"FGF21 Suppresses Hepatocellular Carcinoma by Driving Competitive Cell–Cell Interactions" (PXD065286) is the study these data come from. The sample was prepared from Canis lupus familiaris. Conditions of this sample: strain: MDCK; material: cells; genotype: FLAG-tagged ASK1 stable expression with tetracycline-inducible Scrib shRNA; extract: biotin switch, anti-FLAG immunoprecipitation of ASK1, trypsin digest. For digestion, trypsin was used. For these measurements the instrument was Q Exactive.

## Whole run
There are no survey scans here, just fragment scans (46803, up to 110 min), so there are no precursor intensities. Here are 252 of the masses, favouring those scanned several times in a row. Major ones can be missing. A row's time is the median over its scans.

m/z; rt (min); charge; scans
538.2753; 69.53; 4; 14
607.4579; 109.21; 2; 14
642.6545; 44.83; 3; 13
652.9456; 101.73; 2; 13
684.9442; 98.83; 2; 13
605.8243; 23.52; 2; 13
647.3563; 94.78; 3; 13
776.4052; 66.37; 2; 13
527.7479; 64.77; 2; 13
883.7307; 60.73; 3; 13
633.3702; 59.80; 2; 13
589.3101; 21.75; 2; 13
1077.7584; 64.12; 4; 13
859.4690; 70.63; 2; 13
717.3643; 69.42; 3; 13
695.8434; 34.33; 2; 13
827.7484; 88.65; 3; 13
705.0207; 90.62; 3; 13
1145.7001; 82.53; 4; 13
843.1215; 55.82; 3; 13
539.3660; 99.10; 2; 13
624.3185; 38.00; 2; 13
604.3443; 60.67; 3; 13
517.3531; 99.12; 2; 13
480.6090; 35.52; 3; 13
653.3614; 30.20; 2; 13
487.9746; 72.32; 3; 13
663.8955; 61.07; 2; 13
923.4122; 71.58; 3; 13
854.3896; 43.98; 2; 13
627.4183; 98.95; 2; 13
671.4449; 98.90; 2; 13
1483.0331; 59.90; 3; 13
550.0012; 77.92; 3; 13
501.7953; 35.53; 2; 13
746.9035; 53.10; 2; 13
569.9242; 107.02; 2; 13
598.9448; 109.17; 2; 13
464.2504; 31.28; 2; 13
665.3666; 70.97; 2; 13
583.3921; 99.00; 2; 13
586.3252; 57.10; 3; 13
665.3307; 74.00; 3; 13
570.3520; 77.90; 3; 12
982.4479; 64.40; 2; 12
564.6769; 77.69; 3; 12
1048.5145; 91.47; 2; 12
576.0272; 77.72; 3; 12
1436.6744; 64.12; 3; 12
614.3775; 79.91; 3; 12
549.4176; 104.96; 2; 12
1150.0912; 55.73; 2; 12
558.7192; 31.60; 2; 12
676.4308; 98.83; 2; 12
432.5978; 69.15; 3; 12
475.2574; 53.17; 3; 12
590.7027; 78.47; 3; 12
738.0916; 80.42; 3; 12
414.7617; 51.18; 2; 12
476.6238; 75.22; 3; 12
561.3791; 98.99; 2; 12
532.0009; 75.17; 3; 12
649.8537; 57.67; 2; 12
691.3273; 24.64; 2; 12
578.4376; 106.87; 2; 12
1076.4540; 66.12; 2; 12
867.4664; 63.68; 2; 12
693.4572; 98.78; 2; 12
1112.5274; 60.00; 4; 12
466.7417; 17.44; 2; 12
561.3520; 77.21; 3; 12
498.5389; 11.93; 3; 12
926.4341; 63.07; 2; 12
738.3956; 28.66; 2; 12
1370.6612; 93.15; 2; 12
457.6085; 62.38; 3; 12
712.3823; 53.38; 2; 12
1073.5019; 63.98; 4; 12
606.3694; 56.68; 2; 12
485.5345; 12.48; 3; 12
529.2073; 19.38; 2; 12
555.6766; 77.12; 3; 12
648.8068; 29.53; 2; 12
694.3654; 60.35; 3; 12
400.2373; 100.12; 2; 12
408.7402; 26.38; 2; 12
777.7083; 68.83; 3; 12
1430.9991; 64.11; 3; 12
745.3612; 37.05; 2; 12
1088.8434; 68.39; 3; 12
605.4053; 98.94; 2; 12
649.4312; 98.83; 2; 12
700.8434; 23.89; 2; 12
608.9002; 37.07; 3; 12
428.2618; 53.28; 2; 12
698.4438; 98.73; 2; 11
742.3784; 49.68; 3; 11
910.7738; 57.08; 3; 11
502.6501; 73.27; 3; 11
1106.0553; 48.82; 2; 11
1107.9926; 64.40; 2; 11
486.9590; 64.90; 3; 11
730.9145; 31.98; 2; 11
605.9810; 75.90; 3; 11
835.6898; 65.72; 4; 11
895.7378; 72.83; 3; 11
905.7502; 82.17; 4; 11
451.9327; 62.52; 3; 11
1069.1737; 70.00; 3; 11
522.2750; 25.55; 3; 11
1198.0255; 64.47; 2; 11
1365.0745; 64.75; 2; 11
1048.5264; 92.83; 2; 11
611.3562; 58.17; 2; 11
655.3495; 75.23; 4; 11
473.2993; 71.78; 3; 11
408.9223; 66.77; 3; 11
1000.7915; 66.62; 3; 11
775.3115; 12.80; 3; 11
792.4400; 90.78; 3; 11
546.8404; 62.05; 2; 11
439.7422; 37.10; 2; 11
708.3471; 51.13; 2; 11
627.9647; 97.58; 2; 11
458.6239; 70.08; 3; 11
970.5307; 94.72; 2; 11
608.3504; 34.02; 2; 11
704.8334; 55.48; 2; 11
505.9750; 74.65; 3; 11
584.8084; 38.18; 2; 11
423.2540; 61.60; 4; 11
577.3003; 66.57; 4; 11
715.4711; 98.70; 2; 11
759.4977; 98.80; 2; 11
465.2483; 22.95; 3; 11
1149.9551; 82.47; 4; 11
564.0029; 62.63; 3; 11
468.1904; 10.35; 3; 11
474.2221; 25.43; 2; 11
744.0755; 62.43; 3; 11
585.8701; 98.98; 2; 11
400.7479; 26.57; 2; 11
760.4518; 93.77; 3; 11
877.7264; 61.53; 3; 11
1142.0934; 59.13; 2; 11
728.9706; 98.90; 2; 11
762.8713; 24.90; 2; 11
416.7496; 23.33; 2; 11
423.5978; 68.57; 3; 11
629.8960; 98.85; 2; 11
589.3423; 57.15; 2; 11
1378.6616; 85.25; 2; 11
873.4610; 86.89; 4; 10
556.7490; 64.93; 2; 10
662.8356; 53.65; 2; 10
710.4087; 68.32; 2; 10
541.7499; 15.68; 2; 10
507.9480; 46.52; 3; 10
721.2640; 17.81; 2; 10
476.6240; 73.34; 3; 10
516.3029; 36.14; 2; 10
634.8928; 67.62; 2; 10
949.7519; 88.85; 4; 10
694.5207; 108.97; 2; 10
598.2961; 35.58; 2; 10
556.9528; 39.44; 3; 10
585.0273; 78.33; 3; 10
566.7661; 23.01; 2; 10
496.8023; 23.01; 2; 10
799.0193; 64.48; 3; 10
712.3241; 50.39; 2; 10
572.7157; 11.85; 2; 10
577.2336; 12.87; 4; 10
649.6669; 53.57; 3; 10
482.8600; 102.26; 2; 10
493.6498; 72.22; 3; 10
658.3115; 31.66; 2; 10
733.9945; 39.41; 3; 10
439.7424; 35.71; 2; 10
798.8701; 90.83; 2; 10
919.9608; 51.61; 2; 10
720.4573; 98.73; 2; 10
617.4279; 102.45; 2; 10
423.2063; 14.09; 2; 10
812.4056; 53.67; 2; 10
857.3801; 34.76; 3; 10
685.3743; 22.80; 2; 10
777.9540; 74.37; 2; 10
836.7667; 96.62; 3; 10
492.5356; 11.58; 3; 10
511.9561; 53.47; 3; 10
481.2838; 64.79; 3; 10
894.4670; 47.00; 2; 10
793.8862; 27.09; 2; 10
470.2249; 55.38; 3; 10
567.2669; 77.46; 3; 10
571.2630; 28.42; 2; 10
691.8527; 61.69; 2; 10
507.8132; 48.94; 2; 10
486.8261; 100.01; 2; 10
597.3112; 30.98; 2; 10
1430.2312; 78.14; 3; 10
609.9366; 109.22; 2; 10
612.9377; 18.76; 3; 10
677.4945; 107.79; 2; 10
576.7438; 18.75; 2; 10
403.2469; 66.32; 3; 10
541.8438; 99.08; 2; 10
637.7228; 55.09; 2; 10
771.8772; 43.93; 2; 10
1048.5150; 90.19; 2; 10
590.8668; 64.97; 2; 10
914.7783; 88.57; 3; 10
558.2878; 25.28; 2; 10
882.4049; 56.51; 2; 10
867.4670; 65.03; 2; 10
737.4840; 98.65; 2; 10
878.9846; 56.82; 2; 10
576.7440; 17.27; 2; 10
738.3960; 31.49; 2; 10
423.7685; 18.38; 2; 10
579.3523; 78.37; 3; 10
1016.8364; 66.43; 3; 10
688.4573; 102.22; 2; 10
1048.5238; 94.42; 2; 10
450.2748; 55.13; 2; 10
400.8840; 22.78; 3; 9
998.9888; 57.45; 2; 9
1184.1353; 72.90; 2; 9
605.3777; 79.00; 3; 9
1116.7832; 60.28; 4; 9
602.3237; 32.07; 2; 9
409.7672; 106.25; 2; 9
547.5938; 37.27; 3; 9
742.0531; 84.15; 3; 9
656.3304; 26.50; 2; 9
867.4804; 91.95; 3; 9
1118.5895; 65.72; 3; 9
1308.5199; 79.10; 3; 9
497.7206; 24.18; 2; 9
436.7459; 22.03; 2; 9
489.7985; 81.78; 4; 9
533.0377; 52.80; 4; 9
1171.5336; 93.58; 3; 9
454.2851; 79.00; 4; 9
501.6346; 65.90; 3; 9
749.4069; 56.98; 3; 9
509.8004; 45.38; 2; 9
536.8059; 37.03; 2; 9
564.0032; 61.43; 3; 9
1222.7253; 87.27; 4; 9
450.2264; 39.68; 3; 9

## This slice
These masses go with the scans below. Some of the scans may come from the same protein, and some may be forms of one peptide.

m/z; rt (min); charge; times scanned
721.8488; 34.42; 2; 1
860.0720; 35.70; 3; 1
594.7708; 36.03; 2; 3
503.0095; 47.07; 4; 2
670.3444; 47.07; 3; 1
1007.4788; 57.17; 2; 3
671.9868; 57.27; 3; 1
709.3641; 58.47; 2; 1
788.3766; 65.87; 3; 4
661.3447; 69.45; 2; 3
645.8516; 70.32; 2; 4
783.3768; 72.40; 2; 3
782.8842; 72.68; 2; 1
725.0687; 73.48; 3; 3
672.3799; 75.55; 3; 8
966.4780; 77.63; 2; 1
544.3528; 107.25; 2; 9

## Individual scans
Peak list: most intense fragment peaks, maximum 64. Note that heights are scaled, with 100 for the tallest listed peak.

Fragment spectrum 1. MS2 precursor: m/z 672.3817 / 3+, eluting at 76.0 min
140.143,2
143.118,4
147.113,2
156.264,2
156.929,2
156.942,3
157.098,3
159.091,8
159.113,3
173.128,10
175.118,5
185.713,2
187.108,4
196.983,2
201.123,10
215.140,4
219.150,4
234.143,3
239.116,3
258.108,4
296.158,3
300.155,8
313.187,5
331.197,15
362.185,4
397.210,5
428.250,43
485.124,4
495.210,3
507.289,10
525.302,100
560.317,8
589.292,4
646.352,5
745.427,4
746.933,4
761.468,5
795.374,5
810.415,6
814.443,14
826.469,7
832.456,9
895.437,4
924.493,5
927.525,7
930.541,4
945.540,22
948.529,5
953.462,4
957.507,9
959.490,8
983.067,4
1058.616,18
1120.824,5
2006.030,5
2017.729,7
Best match: KLEQFVSLLMTSIPPPSK (prob. 99%)
Ions assigned:
147.113 y1
157.098 y3-H2O^2+
159.113 internal VS-CO
173.128 internal SL-CO
187.108 internal VS
201.123 internal SL
234.143 y2
258.108 internal EQ
313.187 y3-H2O
331.197 y3
428.250 y4
507.289 y5-H2O
525.302 y5
646.352 b5
745.427 b6
814.443 b7-H2O
826.469 y8
832.456 b7
927.525 b8-H2O
945.540 b8
957.507 y9
1058.616 b9

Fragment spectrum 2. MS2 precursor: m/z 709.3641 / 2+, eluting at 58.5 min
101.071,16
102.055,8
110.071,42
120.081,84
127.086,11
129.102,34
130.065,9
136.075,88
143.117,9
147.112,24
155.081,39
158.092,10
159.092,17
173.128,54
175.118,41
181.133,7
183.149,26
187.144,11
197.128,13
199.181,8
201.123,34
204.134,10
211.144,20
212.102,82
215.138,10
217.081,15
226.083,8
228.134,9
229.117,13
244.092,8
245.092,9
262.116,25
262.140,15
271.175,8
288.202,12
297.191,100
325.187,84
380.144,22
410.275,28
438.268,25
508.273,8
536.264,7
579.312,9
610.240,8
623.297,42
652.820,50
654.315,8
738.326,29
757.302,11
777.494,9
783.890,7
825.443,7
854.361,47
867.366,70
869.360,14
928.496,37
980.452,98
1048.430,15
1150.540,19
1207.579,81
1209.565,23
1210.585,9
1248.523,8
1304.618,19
Best match: IPGGIIEDSC[+45.9877]VLR (prob. 90%)
Ions assigned:
102.055 immonium E
158.092 y1-NH3
175.118 y1
183.149 a2
211.144 b2
212.102 internal PGG
228.134 internal GGI
271.175 y2-NH3
288.202 y2
297.191 a4
325.187 b4
410.275 a5
438.268 b5
536.264 y4
623.297 y5
652.820 y12^2+
738.326 y6
867.366 y7
980.452 y8
1207.579 y11
1304.618 y12

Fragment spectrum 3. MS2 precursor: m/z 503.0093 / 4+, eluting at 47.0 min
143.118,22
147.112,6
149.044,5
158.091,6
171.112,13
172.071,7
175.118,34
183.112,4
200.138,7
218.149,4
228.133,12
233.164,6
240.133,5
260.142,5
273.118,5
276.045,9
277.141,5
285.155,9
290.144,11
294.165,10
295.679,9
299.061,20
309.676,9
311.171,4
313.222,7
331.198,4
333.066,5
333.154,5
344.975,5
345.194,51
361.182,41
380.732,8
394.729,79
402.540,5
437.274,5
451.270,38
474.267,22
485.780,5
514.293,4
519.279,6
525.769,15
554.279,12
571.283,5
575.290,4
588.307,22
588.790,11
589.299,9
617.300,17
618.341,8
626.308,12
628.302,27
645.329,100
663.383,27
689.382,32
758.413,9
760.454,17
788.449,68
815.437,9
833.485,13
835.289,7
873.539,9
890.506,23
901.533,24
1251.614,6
Best match: HRPQVAVIC[+45.9877]GSGLGNLADR (prob. 90%)
Ions assigned:
143.118 internal VA-CO
158.091 y1-NH3
171.112 internal VA
172.071 internal GN
175.118 y1
200.138 internal QV-CO
228.133 internal QV
260.142 b4^2+
273.118 y2-NH3
277.141 b2-NH3
285.155 internal LGN
290.144 y2
294.165 b2
309.676 b5^2+
345.194 b6^2+
361.182 y3
394.729 b7^2+
451.270 b8^2+
474.267 y4
519.279 b4
525.769 b9^2+
554.279 b10^2+
571.283 y5-NH3
588.307 y5
588.790 b11-H2O^2+
617.300 b12-H2O^2+
618.341 b5
626.308 b12^2+
628.302 y6-NH3
645.329 y6
689.382 b6
758.413 y7
760.454 a7
788.449 b7
815.437 y8
873.539 a8
901.533 b8
1251.614 b12

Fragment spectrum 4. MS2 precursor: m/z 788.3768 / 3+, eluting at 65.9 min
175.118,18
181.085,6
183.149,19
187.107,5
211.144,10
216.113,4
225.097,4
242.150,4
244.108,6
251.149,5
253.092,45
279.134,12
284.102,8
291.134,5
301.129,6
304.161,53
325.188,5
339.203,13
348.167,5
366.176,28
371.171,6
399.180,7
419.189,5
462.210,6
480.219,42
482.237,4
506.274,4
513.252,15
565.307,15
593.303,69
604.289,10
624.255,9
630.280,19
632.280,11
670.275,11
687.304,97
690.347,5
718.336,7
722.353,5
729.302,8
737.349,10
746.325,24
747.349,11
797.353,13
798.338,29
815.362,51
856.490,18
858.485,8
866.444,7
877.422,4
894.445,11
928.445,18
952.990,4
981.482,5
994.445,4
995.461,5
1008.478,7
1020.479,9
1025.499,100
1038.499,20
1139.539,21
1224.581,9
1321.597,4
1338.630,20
Best match: DHINLPGFSGWNPLQGPNDER (prob. 99%)
Ions assigned:
175.118 y1
183.149 internal LP-CO
211.144 internal LP
216.113 internal GW-CO
225.097 a2
242.150 internal LQ
244.108 internal GW
251.149 internal HI
253.092 b2
301.129 internal WN
304.161 y2
325.188 internal NLP
339.203 internal PLQ
348.167 b3-H2O
366.176 b3
399.180 y7-H2O^2+
419.189 y3
462.210 b4-H2O
480.219 b4
482.237 b9-H2O^2+
513.252 y9^2+
565.307 a5
593.303 b5
630.280 y5
632.280 internal PGFSGW
670.275 y6-NH3
687.304 y6
718.336 b13^2+
797.353 y7-H2O
798.338 y7-NH3
815.362 y7
866.444 a8
877.422 b8-NH3
894.445 b8
928.445 y8
981.482 b9
1008.478 y9-NH3
1020.479 b10-H2O
1025.499 y9
1038.499 b10
1139.539 y10
1224.581 b11
1321.597 b12-NH3
1338.630 b12

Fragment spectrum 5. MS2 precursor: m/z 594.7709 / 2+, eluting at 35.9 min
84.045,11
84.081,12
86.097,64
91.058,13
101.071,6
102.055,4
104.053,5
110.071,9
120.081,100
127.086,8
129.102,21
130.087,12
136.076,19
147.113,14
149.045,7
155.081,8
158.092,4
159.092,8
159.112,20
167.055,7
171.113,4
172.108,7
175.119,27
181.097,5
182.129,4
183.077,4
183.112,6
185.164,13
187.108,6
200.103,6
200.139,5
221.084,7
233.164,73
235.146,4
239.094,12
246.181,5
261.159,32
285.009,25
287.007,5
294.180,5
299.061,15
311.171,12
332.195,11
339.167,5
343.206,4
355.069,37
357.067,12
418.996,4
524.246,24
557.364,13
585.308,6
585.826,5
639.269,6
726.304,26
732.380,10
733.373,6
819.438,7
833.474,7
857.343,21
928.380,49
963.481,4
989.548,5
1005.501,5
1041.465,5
Best match: FLAMSDAYDR (prob. 99%)
Ions assigned:
86.097 immonium L/I
104.053 immonium M
120.081 immonium F
136.076 immonium Y
158.092 y1-NH3
175.119 y1
233.164 a2
261.159 b2
332.195 b3
524.246 y4
639.269 y5
726.304 y6
857.343 y7
928.380 y8
1041.465 y9

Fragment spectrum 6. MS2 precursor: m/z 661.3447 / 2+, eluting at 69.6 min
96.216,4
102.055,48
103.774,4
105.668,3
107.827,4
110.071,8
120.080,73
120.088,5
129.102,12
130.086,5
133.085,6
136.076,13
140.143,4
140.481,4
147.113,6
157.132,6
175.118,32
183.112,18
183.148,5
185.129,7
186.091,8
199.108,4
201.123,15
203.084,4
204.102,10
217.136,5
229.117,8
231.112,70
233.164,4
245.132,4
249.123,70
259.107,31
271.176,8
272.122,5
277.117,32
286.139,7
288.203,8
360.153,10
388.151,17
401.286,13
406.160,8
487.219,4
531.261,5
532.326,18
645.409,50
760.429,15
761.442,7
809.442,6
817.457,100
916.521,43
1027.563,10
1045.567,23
Best match: EFEVGDIMLIR (prob. 99%)
Ions assigned:
102.055 a1
120.080 immonium F
175.118 y1
201.123 internal EV-CO
217.136 internal IM-CO
229.117 internal EV
245.132 internal IM
249.123 a2
259.107 b2-H2O
271.176 y2-NH3
272.122 internal VGD
277.117 b2
286.139 internal EVG
288.203 y2
388.151 b3-H2O
401.286 y3
406.160 b3
487.219 b4-H2O
532.326 y4
645.409 y5
760.429 y6
817.457 y7
916.521 y8
1027.563 y9-H2O
1045.567 y9

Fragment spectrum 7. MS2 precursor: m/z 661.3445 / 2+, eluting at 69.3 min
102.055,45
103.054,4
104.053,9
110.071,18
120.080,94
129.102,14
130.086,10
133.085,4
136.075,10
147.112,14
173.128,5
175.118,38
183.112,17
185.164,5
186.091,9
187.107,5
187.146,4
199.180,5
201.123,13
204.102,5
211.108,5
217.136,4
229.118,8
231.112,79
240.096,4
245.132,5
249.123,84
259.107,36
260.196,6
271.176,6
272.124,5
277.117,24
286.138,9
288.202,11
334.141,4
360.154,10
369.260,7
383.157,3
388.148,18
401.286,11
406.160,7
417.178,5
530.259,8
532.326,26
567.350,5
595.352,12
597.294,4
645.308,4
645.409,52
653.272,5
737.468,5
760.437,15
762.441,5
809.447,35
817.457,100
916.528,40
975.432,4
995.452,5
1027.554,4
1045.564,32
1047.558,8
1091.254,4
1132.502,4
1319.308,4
Same precursor as scan 6 and at about the same time. Shared peaks include that scan's y2, y3, y4, y5, y6, y7, y8 and y9.
Best match: EFEVGDIMLIR (prob. 99%)
Ions assigned:
102.055 a1
104.053 immonium M
120.080 immonium F
175.118 y1
201.123 internal EV-CO
211.108 internal EV-H2O
217.136 internal IM-CO
229.118 internal EV
245.132 internal IM
249.123 a2
259.107 b2-H2O
271.176 y2-NH3
272.124 internal VGD
277.117 b2
286.138 internal EVG
288.202 y2
360.154 internal DIM
388.148 b3-H2O
401.286 y3
406.160 b3
417.178 internal GDIM
532.326 y4
645.409 y5
760.437 y6
817.457 y7
916.528 y8
1027.554 y9-H2O
1045.564 y9

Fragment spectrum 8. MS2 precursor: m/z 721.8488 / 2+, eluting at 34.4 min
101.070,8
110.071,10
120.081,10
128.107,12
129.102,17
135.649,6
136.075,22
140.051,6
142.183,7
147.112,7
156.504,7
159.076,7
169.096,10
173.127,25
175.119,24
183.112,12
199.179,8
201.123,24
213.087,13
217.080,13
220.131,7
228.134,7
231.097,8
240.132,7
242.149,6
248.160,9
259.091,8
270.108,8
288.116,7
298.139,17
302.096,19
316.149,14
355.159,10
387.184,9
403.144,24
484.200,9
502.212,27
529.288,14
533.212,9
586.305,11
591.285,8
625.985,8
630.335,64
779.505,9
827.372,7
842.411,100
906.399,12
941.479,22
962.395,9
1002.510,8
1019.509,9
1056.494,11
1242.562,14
Best match: VTDADVPDTPAWR (prob. 99%)
Ions assigned:
169.096 internal PA
173.127 a2
175.119 y1
183.112 b2-H2O
201.123 b2
213.087 internal PD
217.080 internal TD
270.108 internal TDA-H2O
288.116 internal TDA
298.139 b3-H2O
302.096 internal DAD
316.149 b3
387.184 b4
403.144 internal TDAD
484.200 b5-H2O
502.212 b5
529.288 y4
630.335 y5
842.411 y7
941.479 y8
1056.494 y9
1242.562 y11

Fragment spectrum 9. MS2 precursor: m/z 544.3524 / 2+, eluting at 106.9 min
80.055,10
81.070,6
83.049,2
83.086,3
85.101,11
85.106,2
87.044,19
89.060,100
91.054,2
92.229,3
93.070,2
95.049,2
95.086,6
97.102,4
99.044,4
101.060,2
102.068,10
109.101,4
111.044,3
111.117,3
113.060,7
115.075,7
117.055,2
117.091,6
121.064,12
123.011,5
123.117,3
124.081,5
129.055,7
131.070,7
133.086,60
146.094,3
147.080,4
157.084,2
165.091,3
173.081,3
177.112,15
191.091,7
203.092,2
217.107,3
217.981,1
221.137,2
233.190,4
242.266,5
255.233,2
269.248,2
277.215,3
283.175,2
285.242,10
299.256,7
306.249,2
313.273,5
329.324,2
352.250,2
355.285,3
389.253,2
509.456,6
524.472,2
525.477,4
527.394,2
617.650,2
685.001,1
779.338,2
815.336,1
Best match: no peptide assigned

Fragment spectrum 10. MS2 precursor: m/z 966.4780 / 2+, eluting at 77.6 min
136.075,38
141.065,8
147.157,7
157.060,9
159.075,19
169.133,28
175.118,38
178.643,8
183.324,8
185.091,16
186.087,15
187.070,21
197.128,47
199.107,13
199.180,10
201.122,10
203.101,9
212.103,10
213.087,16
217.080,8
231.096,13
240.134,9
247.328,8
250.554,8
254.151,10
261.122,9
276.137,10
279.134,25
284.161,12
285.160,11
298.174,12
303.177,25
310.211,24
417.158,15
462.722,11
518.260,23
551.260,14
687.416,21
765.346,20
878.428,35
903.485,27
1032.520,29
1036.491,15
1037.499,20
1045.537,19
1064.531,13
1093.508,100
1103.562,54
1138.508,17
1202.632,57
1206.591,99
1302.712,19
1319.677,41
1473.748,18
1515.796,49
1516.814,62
Best match: GEETPVIIGSALC[+45.9877]ALEQR (prob. 90%)
Ions assigned:
159.075 a2
175.118 y1
187.070 b2
298.174 internal TPV
303.177 y2
310.211 internal PVI
417.158 b4
878.428 y7
1036.491 y9
1093.508 y10
1206.591 y11
1319.677 y12
1515.796 y14

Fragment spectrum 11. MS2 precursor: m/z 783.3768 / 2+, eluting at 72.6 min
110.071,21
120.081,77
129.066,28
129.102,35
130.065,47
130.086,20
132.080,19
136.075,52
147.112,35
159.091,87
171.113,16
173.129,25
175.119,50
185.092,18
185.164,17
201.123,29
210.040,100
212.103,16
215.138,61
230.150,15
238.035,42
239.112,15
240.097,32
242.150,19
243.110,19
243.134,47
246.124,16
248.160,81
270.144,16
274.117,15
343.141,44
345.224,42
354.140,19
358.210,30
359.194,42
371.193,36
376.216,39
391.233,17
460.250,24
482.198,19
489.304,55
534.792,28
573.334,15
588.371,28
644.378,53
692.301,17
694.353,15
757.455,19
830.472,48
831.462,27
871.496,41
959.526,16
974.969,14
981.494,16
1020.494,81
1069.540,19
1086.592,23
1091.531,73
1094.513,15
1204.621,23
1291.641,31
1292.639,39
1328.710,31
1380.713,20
Best match: WSSLAC[+45.9877]NIALDAVR picked at isotope +1 (prob. 90%)
Ions assigned:
159.091 immonium W
175.119 y1
246.124 a2
274.117 b2
343.141 b3-H2O
345.224 y3
359.194 internal SSLA
371.193 internal ALDA
460.250 y4
573.334 y5
757.455 y7
871.496 y8
1020.494 y9
1091.531 y10
1204.621 y11
1291.641 y12
1292.639 y12 13C

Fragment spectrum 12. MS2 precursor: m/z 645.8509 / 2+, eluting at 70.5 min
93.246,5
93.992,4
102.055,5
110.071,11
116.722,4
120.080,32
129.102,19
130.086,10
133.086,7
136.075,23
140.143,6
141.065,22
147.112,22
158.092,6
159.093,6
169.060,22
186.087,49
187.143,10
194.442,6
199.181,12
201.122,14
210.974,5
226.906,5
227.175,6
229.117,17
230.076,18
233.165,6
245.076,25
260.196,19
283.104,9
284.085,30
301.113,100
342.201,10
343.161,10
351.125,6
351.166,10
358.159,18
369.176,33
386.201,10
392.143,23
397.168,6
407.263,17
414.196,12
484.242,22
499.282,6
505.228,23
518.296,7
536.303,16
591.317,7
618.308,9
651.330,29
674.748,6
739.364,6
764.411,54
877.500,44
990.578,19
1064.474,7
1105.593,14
Best match: no confident match

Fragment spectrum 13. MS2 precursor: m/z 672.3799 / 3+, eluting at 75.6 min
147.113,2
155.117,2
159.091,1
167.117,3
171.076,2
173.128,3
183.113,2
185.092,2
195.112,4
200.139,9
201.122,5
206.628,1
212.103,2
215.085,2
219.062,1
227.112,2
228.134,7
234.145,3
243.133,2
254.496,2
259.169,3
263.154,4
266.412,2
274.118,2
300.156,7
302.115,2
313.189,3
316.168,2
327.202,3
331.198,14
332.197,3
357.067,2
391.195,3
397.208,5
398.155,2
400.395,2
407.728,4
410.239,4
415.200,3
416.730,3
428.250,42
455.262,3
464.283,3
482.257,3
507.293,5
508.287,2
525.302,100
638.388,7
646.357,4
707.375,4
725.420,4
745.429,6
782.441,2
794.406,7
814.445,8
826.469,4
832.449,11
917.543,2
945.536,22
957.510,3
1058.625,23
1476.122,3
Same precursor as scan 1 and at about the same time. Shared peaks include scan 1's b9, y1, y2, y3, y4, y5, y8 and y9.
Best match: KLEQFVSLLMTSIPPPSK (prob. 99%)
Ions assigned:
147.113 y1
167.117 internal PP-CO
173.128 internal SL-CO
183.113 internal SL-H2O
185.092 internal PS
195.112 internal PP
201.122 internal SL
234.145 y2
243.133 internal LE
263.154 y5^2+
313.189 y3-H2O
331.198 y3
407.728 b7-H2O^2+
410.239 y4-H2O
416.730 b7^2+
428.250 y4
482.257 b4-NH3
507.293 y5-H2O
525.302 y5
638.388 y6
646.357 b5
725.420 y7
745.429 b6
814.445 b7-H2O
826.469 y8
832.449 b7
917.543 a8
945.536 b8
957.510 y9
1058.625 b9

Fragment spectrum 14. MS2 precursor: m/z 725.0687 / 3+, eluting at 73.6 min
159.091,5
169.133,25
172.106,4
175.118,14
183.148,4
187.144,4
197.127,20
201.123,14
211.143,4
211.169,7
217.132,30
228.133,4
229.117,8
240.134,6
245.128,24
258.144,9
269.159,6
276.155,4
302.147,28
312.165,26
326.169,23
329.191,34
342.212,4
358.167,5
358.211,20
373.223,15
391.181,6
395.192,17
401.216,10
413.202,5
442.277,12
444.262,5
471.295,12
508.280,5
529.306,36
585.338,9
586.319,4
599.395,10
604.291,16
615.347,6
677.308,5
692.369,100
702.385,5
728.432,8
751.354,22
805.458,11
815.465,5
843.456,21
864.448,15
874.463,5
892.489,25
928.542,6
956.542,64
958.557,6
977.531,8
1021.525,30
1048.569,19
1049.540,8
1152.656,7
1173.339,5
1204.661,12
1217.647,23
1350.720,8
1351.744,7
Best match: DLEKPFLLPVESIYSIPGR (prob. 99%)
Ions assigned:
169.133 internal PV-CO
175.118 y1
183.148 internal LP-CO
197.127 internal PV
201.123 a2
211.143 internal LP
217.132 internal PF-CO
229.117 b2
240.134 internal EK-H2O
245.128 internal PF
258.144 internal EK
312.165 y3-NH3
326.169 internal PVE
329.191 y3
358.211 internal PFL
373.223 internal KPF
413.202 internal PVES
442.277 y4
471.295 internal PFLL
529.306 y5
692.369 y6
805.458 y7
815.465 a7
843.456 b7
892.489 y8
928.542 a8
956.542 b8
1021.525 y9
1152.656 b10
1217.647 y11
1350.720 b12-H2O

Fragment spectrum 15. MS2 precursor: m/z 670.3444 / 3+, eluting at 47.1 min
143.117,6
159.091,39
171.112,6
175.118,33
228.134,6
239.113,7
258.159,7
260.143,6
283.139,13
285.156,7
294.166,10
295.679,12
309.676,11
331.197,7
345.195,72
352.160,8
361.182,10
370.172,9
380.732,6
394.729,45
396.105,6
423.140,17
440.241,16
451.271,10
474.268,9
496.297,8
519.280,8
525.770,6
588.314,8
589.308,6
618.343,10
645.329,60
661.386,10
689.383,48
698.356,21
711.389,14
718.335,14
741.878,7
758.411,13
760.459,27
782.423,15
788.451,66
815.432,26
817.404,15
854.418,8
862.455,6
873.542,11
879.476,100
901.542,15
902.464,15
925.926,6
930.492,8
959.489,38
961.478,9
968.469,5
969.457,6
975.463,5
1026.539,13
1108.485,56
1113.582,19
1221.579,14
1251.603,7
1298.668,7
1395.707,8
Same neutral mass as scan 3, in a different charge state and at about the same time. The peaks in common include scan 3's b12, y1, y3, y4, y5, y6, y7 and y8.
Best match: HRPQVAVIC[+45.9877]GSGLGNLADR (prob. 90%)
Ions assigned:
143.117 internal VA-CO
171.112 internal VA
175.118 y1
228.134 internal QV
260.143 b4^2+
285.156 internal LGN
294.166 b2
309.676 b5^2+
345.195 b6^2+
361.182 y3
394.729 b7^2+
451.271 b8^2+
474.268 y4
519.280 b4
525.770 b9^2+
588.314 y5
618.343 b5
645.329 y6
661.386 a6
689.383 b6
758.411 y7
760.459 a7
788.451 b7
815.432 y8
873.542 a8
901.542 b8
902.464 y9
959.489 y10
1108.485 y11
1221.579 y12
1251.603 b12

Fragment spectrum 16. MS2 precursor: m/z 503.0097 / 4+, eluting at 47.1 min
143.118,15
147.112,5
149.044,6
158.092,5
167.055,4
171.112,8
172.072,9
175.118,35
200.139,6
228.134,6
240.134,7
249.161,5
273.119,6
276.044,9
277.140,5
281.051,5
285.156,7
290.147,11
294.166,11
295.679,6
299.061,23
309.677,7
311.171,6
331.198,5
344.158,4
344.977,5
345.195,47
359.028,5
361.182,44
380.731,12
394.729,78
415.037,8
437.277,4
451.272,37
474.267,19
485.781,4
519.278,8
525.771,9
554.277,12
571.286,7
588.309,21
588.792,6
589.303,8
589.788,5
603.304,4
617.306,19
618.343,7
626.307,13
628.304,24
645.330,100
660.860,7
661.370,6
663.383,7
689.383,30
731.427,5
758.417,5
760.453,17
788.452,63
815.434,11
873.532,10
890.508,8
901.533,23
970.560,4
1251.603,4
The same precursor as scan 3 and at about the same time. Shared peaks include that scan's y1, y2, y3, y4, y5, y6, y7 and y8.
Best match: HRPQVAVIC[+45.9877]GSGLGNLADR (prob. 90%)
Ions assigned:
143.118 internal VA-CO
158.092 y1-NH3
171.112 internal VA
172.072 internal GN
175.118 y1
200.139 internal QV-CO
228.134 internal QV
273.119 y2-NH3
277.140 b2-NH3
285.156 internal LGN
290.147 y2
294.166 b2
309.677 b5^2+
344.158 y3-NH3
345.195 b6^2+
361.182 y3
394.729 b7^2+
451.272 b8^2+
474.267 y4
519.278 b4
525.771 b9^2+
554.277 b10^2+
571.286 y5-NH3
588.309 y5
588.792 b11-H2O^2+
617.306 b12-H2O^2+
618.343 b5
626.307 b12^2+
628.304 y6-NH3
645.330 y6
689.383 b6
758.417 y7
760.453 a7
788.452 b7
815.434 y8
901.533 b8
1251.603 b12

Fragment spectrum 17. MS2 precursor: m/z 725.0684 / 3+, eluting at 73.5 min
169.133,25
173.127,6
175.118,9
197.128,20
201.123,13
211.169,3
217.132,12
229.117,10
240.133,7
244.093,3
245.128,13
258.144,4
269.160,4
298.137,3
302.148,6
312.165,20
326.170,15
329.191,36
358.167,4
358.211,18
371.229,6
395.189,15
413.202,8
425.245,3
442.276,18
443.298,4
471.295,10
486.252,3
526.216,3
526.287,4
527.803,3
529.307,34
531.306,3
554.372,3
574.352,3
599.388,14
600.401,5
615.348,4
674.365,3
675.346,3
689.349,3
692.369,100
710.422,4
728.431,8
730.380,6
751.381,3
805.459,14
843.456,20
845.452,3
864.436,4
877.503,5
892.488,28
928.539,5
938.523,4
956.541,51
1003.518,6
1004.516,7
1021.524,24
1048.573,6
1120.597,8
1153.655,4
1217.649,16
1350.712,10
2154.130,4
Same precursor as scan 14 and at about the same time. Recurring here: that scan's y3, y4, y5, y6, y7, y8, y9 and y11.
Best match: DLEKPFLLPVESIYSIPGR (prob. 99%)
Ions assigned:
169.133 internal PV-CO
175.118 y1
197.128 internal PV
201.123 a2
217.132 internal PF-CO
229.117 b2
240.133 internal EK-H2O
245.128 internal PF
258.144 internal EK
312.165 y3-NH3
326.170 internal PVE
329.191 y3
358.211 internal PFL
371.229 internal LEK
413.202 internal PVES
425.245 y4-NH3
442.276 y4
471.295 internal PFLL
486.252 b4
526.287 internal PVESI
529.307 y5
674.365 y6-H2O
675.346 y6-NH3
689.349 internal PVESIY
692.369 y6
730.380 b6
805.459 y7
843.456 b7
892.488 y8
938.523 b8-H2O
956.541 b8
1003.518 y9-H2O
1004.516 y9-H2O 13C
1021.524 y9
1120.597 y10
1217.649 y11
1350.712 b12-H2O

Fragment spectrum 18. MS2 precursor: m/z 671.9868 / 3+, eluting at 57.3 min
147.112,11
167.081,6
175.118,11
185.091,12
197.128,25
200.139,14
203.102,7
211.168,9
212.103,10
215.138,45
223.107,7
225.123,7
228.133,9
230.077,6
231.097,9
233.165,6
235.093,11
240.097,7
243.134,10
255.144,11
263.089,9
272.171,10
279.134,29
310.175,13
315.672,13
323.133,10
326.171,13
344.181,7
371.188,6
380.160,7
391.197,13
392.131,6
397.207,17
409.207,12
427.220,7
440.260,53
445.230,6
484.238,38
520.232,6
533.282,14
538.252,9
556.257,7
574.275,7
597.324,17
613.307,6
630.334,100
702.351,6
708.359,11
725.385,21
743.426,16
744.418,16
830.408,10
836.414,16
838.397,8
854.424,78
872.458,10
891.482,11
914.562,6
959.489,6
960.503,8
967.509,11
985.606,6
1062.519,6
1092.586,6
Best match: LTEAQSFDYSEIPNFPR (prob. 99%)
Ions assigned:
175.118 y1
197.128 b2-H2O
215.138 b2
255.144 y2-NH3
272.171 y2
315.672 y5^2+
326.171 b3-H2O
344.181 b3
397.207 b4-H2O
427.220 internal SEIP
533.282 y4
613.307 y5-NH3
630.334 y5
743.426 y6
872.458 y7
959.489 y8

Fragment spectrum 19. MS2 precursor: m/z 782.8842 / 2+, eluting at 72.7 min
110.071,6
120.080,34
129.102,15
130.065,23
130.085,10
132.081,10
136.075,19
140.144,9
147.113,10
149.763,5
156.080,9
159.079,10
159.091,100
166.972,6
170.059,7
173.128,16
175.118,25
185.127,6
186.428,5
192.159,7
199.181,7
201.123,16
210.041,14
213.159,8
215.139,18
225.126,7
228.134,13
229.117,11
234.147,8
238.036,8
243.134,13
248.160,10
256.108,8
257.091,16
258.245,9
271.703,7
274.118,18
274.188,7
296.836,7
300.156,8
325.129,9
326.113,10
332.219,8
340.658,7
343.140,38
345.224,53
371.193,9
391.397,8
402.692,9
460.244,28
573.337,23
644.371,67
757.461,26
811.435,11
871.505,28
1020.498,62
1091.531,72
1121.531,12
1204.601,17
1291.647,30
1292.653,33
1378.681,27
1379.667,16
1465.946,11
Best match: WSSLAC[+45.9877]NIALDAVR (prob. 90%)
Ions assigned:
159.091 immonium W
173.128 internal SL-CO
175.118 y1
185.127 internal LA
201.123 internal SL
228.134 internal NI
229.117 internal LD
256.108 b2-H2O
274.118 b2
274.188 y2
300.156 internal ALD
343.140 b3-H2O
345.224 y3
371.193 internal ALDA
460.244 y4
573.337 y5
644.371 y6
757.461 y7
871.505 y8
1020.498 y9
1091.531 y10
1204.601 y11
1291.647 y12
1292.653 y12 13C
1378.681 y13

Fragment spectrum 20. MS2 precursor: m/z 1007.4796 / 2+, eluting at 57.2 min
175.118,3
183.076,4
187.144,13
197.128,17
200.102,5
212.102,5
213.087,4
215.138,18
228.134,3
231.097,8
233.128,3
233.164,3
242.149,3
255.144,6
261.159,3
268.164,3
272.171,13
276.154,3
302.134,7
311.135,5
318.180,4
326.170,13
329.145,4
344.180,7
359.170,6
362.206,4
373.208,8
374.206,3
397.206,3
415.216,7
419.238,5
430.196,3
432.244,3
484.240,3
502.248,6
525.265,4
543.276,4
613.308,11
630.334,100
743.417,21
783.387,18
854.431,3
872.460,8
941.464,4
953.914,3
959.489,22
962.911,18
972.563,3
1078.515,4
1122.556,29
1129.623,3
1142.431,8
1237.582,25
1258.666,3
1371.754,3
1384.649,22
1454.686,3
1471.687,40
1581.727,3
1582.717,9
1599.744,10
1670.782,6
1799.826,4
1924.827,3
The same neutral mass as scan 18, at another charge and at about the same time. The peaks in common include scan 18's b2, b3, y1, y2, y5, y6, y7 and y8.
Best match: LTEAQSFDYSEIPNFPR (prob. 99%)
Ions assigned:
175.118 y1
187.144 a2
197.128 b2-H2O
200.102 internal AQ
212.102 internal PN
213.087 internal TE-H2O
215.138 b2
231.097 internal TE
255.144 y2-NH3
272.171 y2
302.134 internal TEA
311.135 internal EAQ-H2O
326.170 b3-H2O
329.145 internal EAQ
344.180 b3
359.170 internal PNF
397.206 b4-H2O
415.216 b4
419.238 y3
525.265 b5-H2O
543.276 b5
613.308 y5-NH3
630.334 y5
743.417 y6
872.460 y7
959.489 y8
1122.556 y9
1237.582 y10
1471.687 y12
1581.727 y13-H2O
1582.717 y13-NH3
1599.744 y13
1670.782 y14
1799.826 y15

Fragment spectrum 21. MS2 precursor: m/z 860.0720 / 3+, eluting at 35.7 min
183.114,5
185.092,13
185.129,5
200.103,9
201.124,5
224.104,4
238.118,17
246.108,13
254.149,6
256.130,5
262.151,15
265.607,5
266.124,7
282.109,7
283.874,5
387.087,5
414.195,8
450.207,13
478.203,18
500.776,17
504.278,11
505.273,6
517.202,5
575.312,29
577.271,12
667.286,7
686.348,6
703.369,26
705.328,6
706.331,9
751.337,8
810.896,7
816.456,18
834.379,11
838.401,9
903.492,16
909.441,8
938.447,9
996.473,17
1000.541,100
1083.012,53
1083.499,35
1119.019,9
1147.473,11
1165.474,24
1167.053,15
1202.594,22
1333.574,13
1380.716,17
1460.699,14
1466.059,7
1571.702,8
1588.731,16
Best match: TGSPAPDAGHVQEESDPSLQALESR (prob. 99%)
Ions assigned:
183.114 internal SL-H2O
185.092 internal SP
185.129 internal AL
200.103 internal QA
201.124 internal SL
238.118 internal SPA-H2O
246.108 b3
256.130 internal SPA
262.151 y2
266.124 internal AGH
414.195 b5
478.203 internal PDAGH
500.776 y9^2+
504.278 y4
575.312 y5
577.271 internal PDAGHV
686.348 y6-NH3
703.369 y6
816.456 y7
903.492 y8
1000.541 y9
1083.012 y20^2+
1167.053 y22^2+
1202.594 y11
1460.699 y13
1571.702 y14-NH3
1588.731 y14

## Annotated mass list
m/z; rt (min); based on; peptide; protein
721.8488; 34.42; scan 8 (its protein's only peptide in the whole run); VTDADVPDTPAWR; CDH1 (rests on one peptide)
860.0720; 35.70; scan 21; TGSPAPDAGHVQEESDPSLQALESR; AIMP2
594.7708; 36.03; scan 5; FLAMSDAYDR; PNP
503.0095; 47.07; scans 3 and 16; HRPQVAVIC[+45.9877]GSGLGNLADR; PNP
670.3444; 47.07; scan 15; HRPQVAVIC[+45.9877]GSGLGNLADR; PNP
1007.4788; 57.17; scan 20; LTEAQSFDYSEIPNFPR; PNP
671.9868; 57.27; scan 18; LTEAQSFDYSEIPNFPR; PNP
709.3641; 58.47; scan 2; IPGGIIEDSC[+45.9877]VLR; CCT3
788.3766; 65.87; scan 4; DHINLPGFSGWNPLQGPNDER; PNP
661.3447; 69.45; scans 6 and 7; EFEVGDIMLIR; PNP
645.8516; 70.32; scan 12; unlabelled; -
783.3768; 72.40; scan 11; WSSLAC[+45.9877]NIALDAVR picked at isotope +1; CCT3
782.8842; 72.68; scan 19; WSSLAC[+45.9877]NIALDAVR; CCT3
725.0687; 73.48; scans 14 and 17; DLEKPFLLPVESIYSIPGR; TUFM
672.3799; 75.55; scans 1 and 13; KLEQFVSLLMTSIPPPSK; PNP
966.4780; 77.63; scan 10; GEETPVIIGSALC[+45.9877]ALEQR; TUFM
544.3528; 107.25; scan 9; unlabelled; -

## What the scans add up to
- Scans 1, 3, 4, 5, 6, 7, 13, 15, 16, 18 and 20: 6 peptides of Purine nucleoside phosphorylase (PNP, A0A8C0MLT7). These scans cover residues 24-59, 124-155, 160-169 and 271-288 of its 290 residues.
- Scans 2, 11 and 19: 2 peptides of T-complex protein 1 subunit gamma (CCT3, A0A8C0T730). These scans cover residues 168-181 and 204-216 of its 545 residues.
- Scans 10, 14 and 17: 2 peptides of Elongation factor Tu (TUFM, A0A8C0PZN9). These scans cover residues 213-230 and 256-274 of its 455 residues.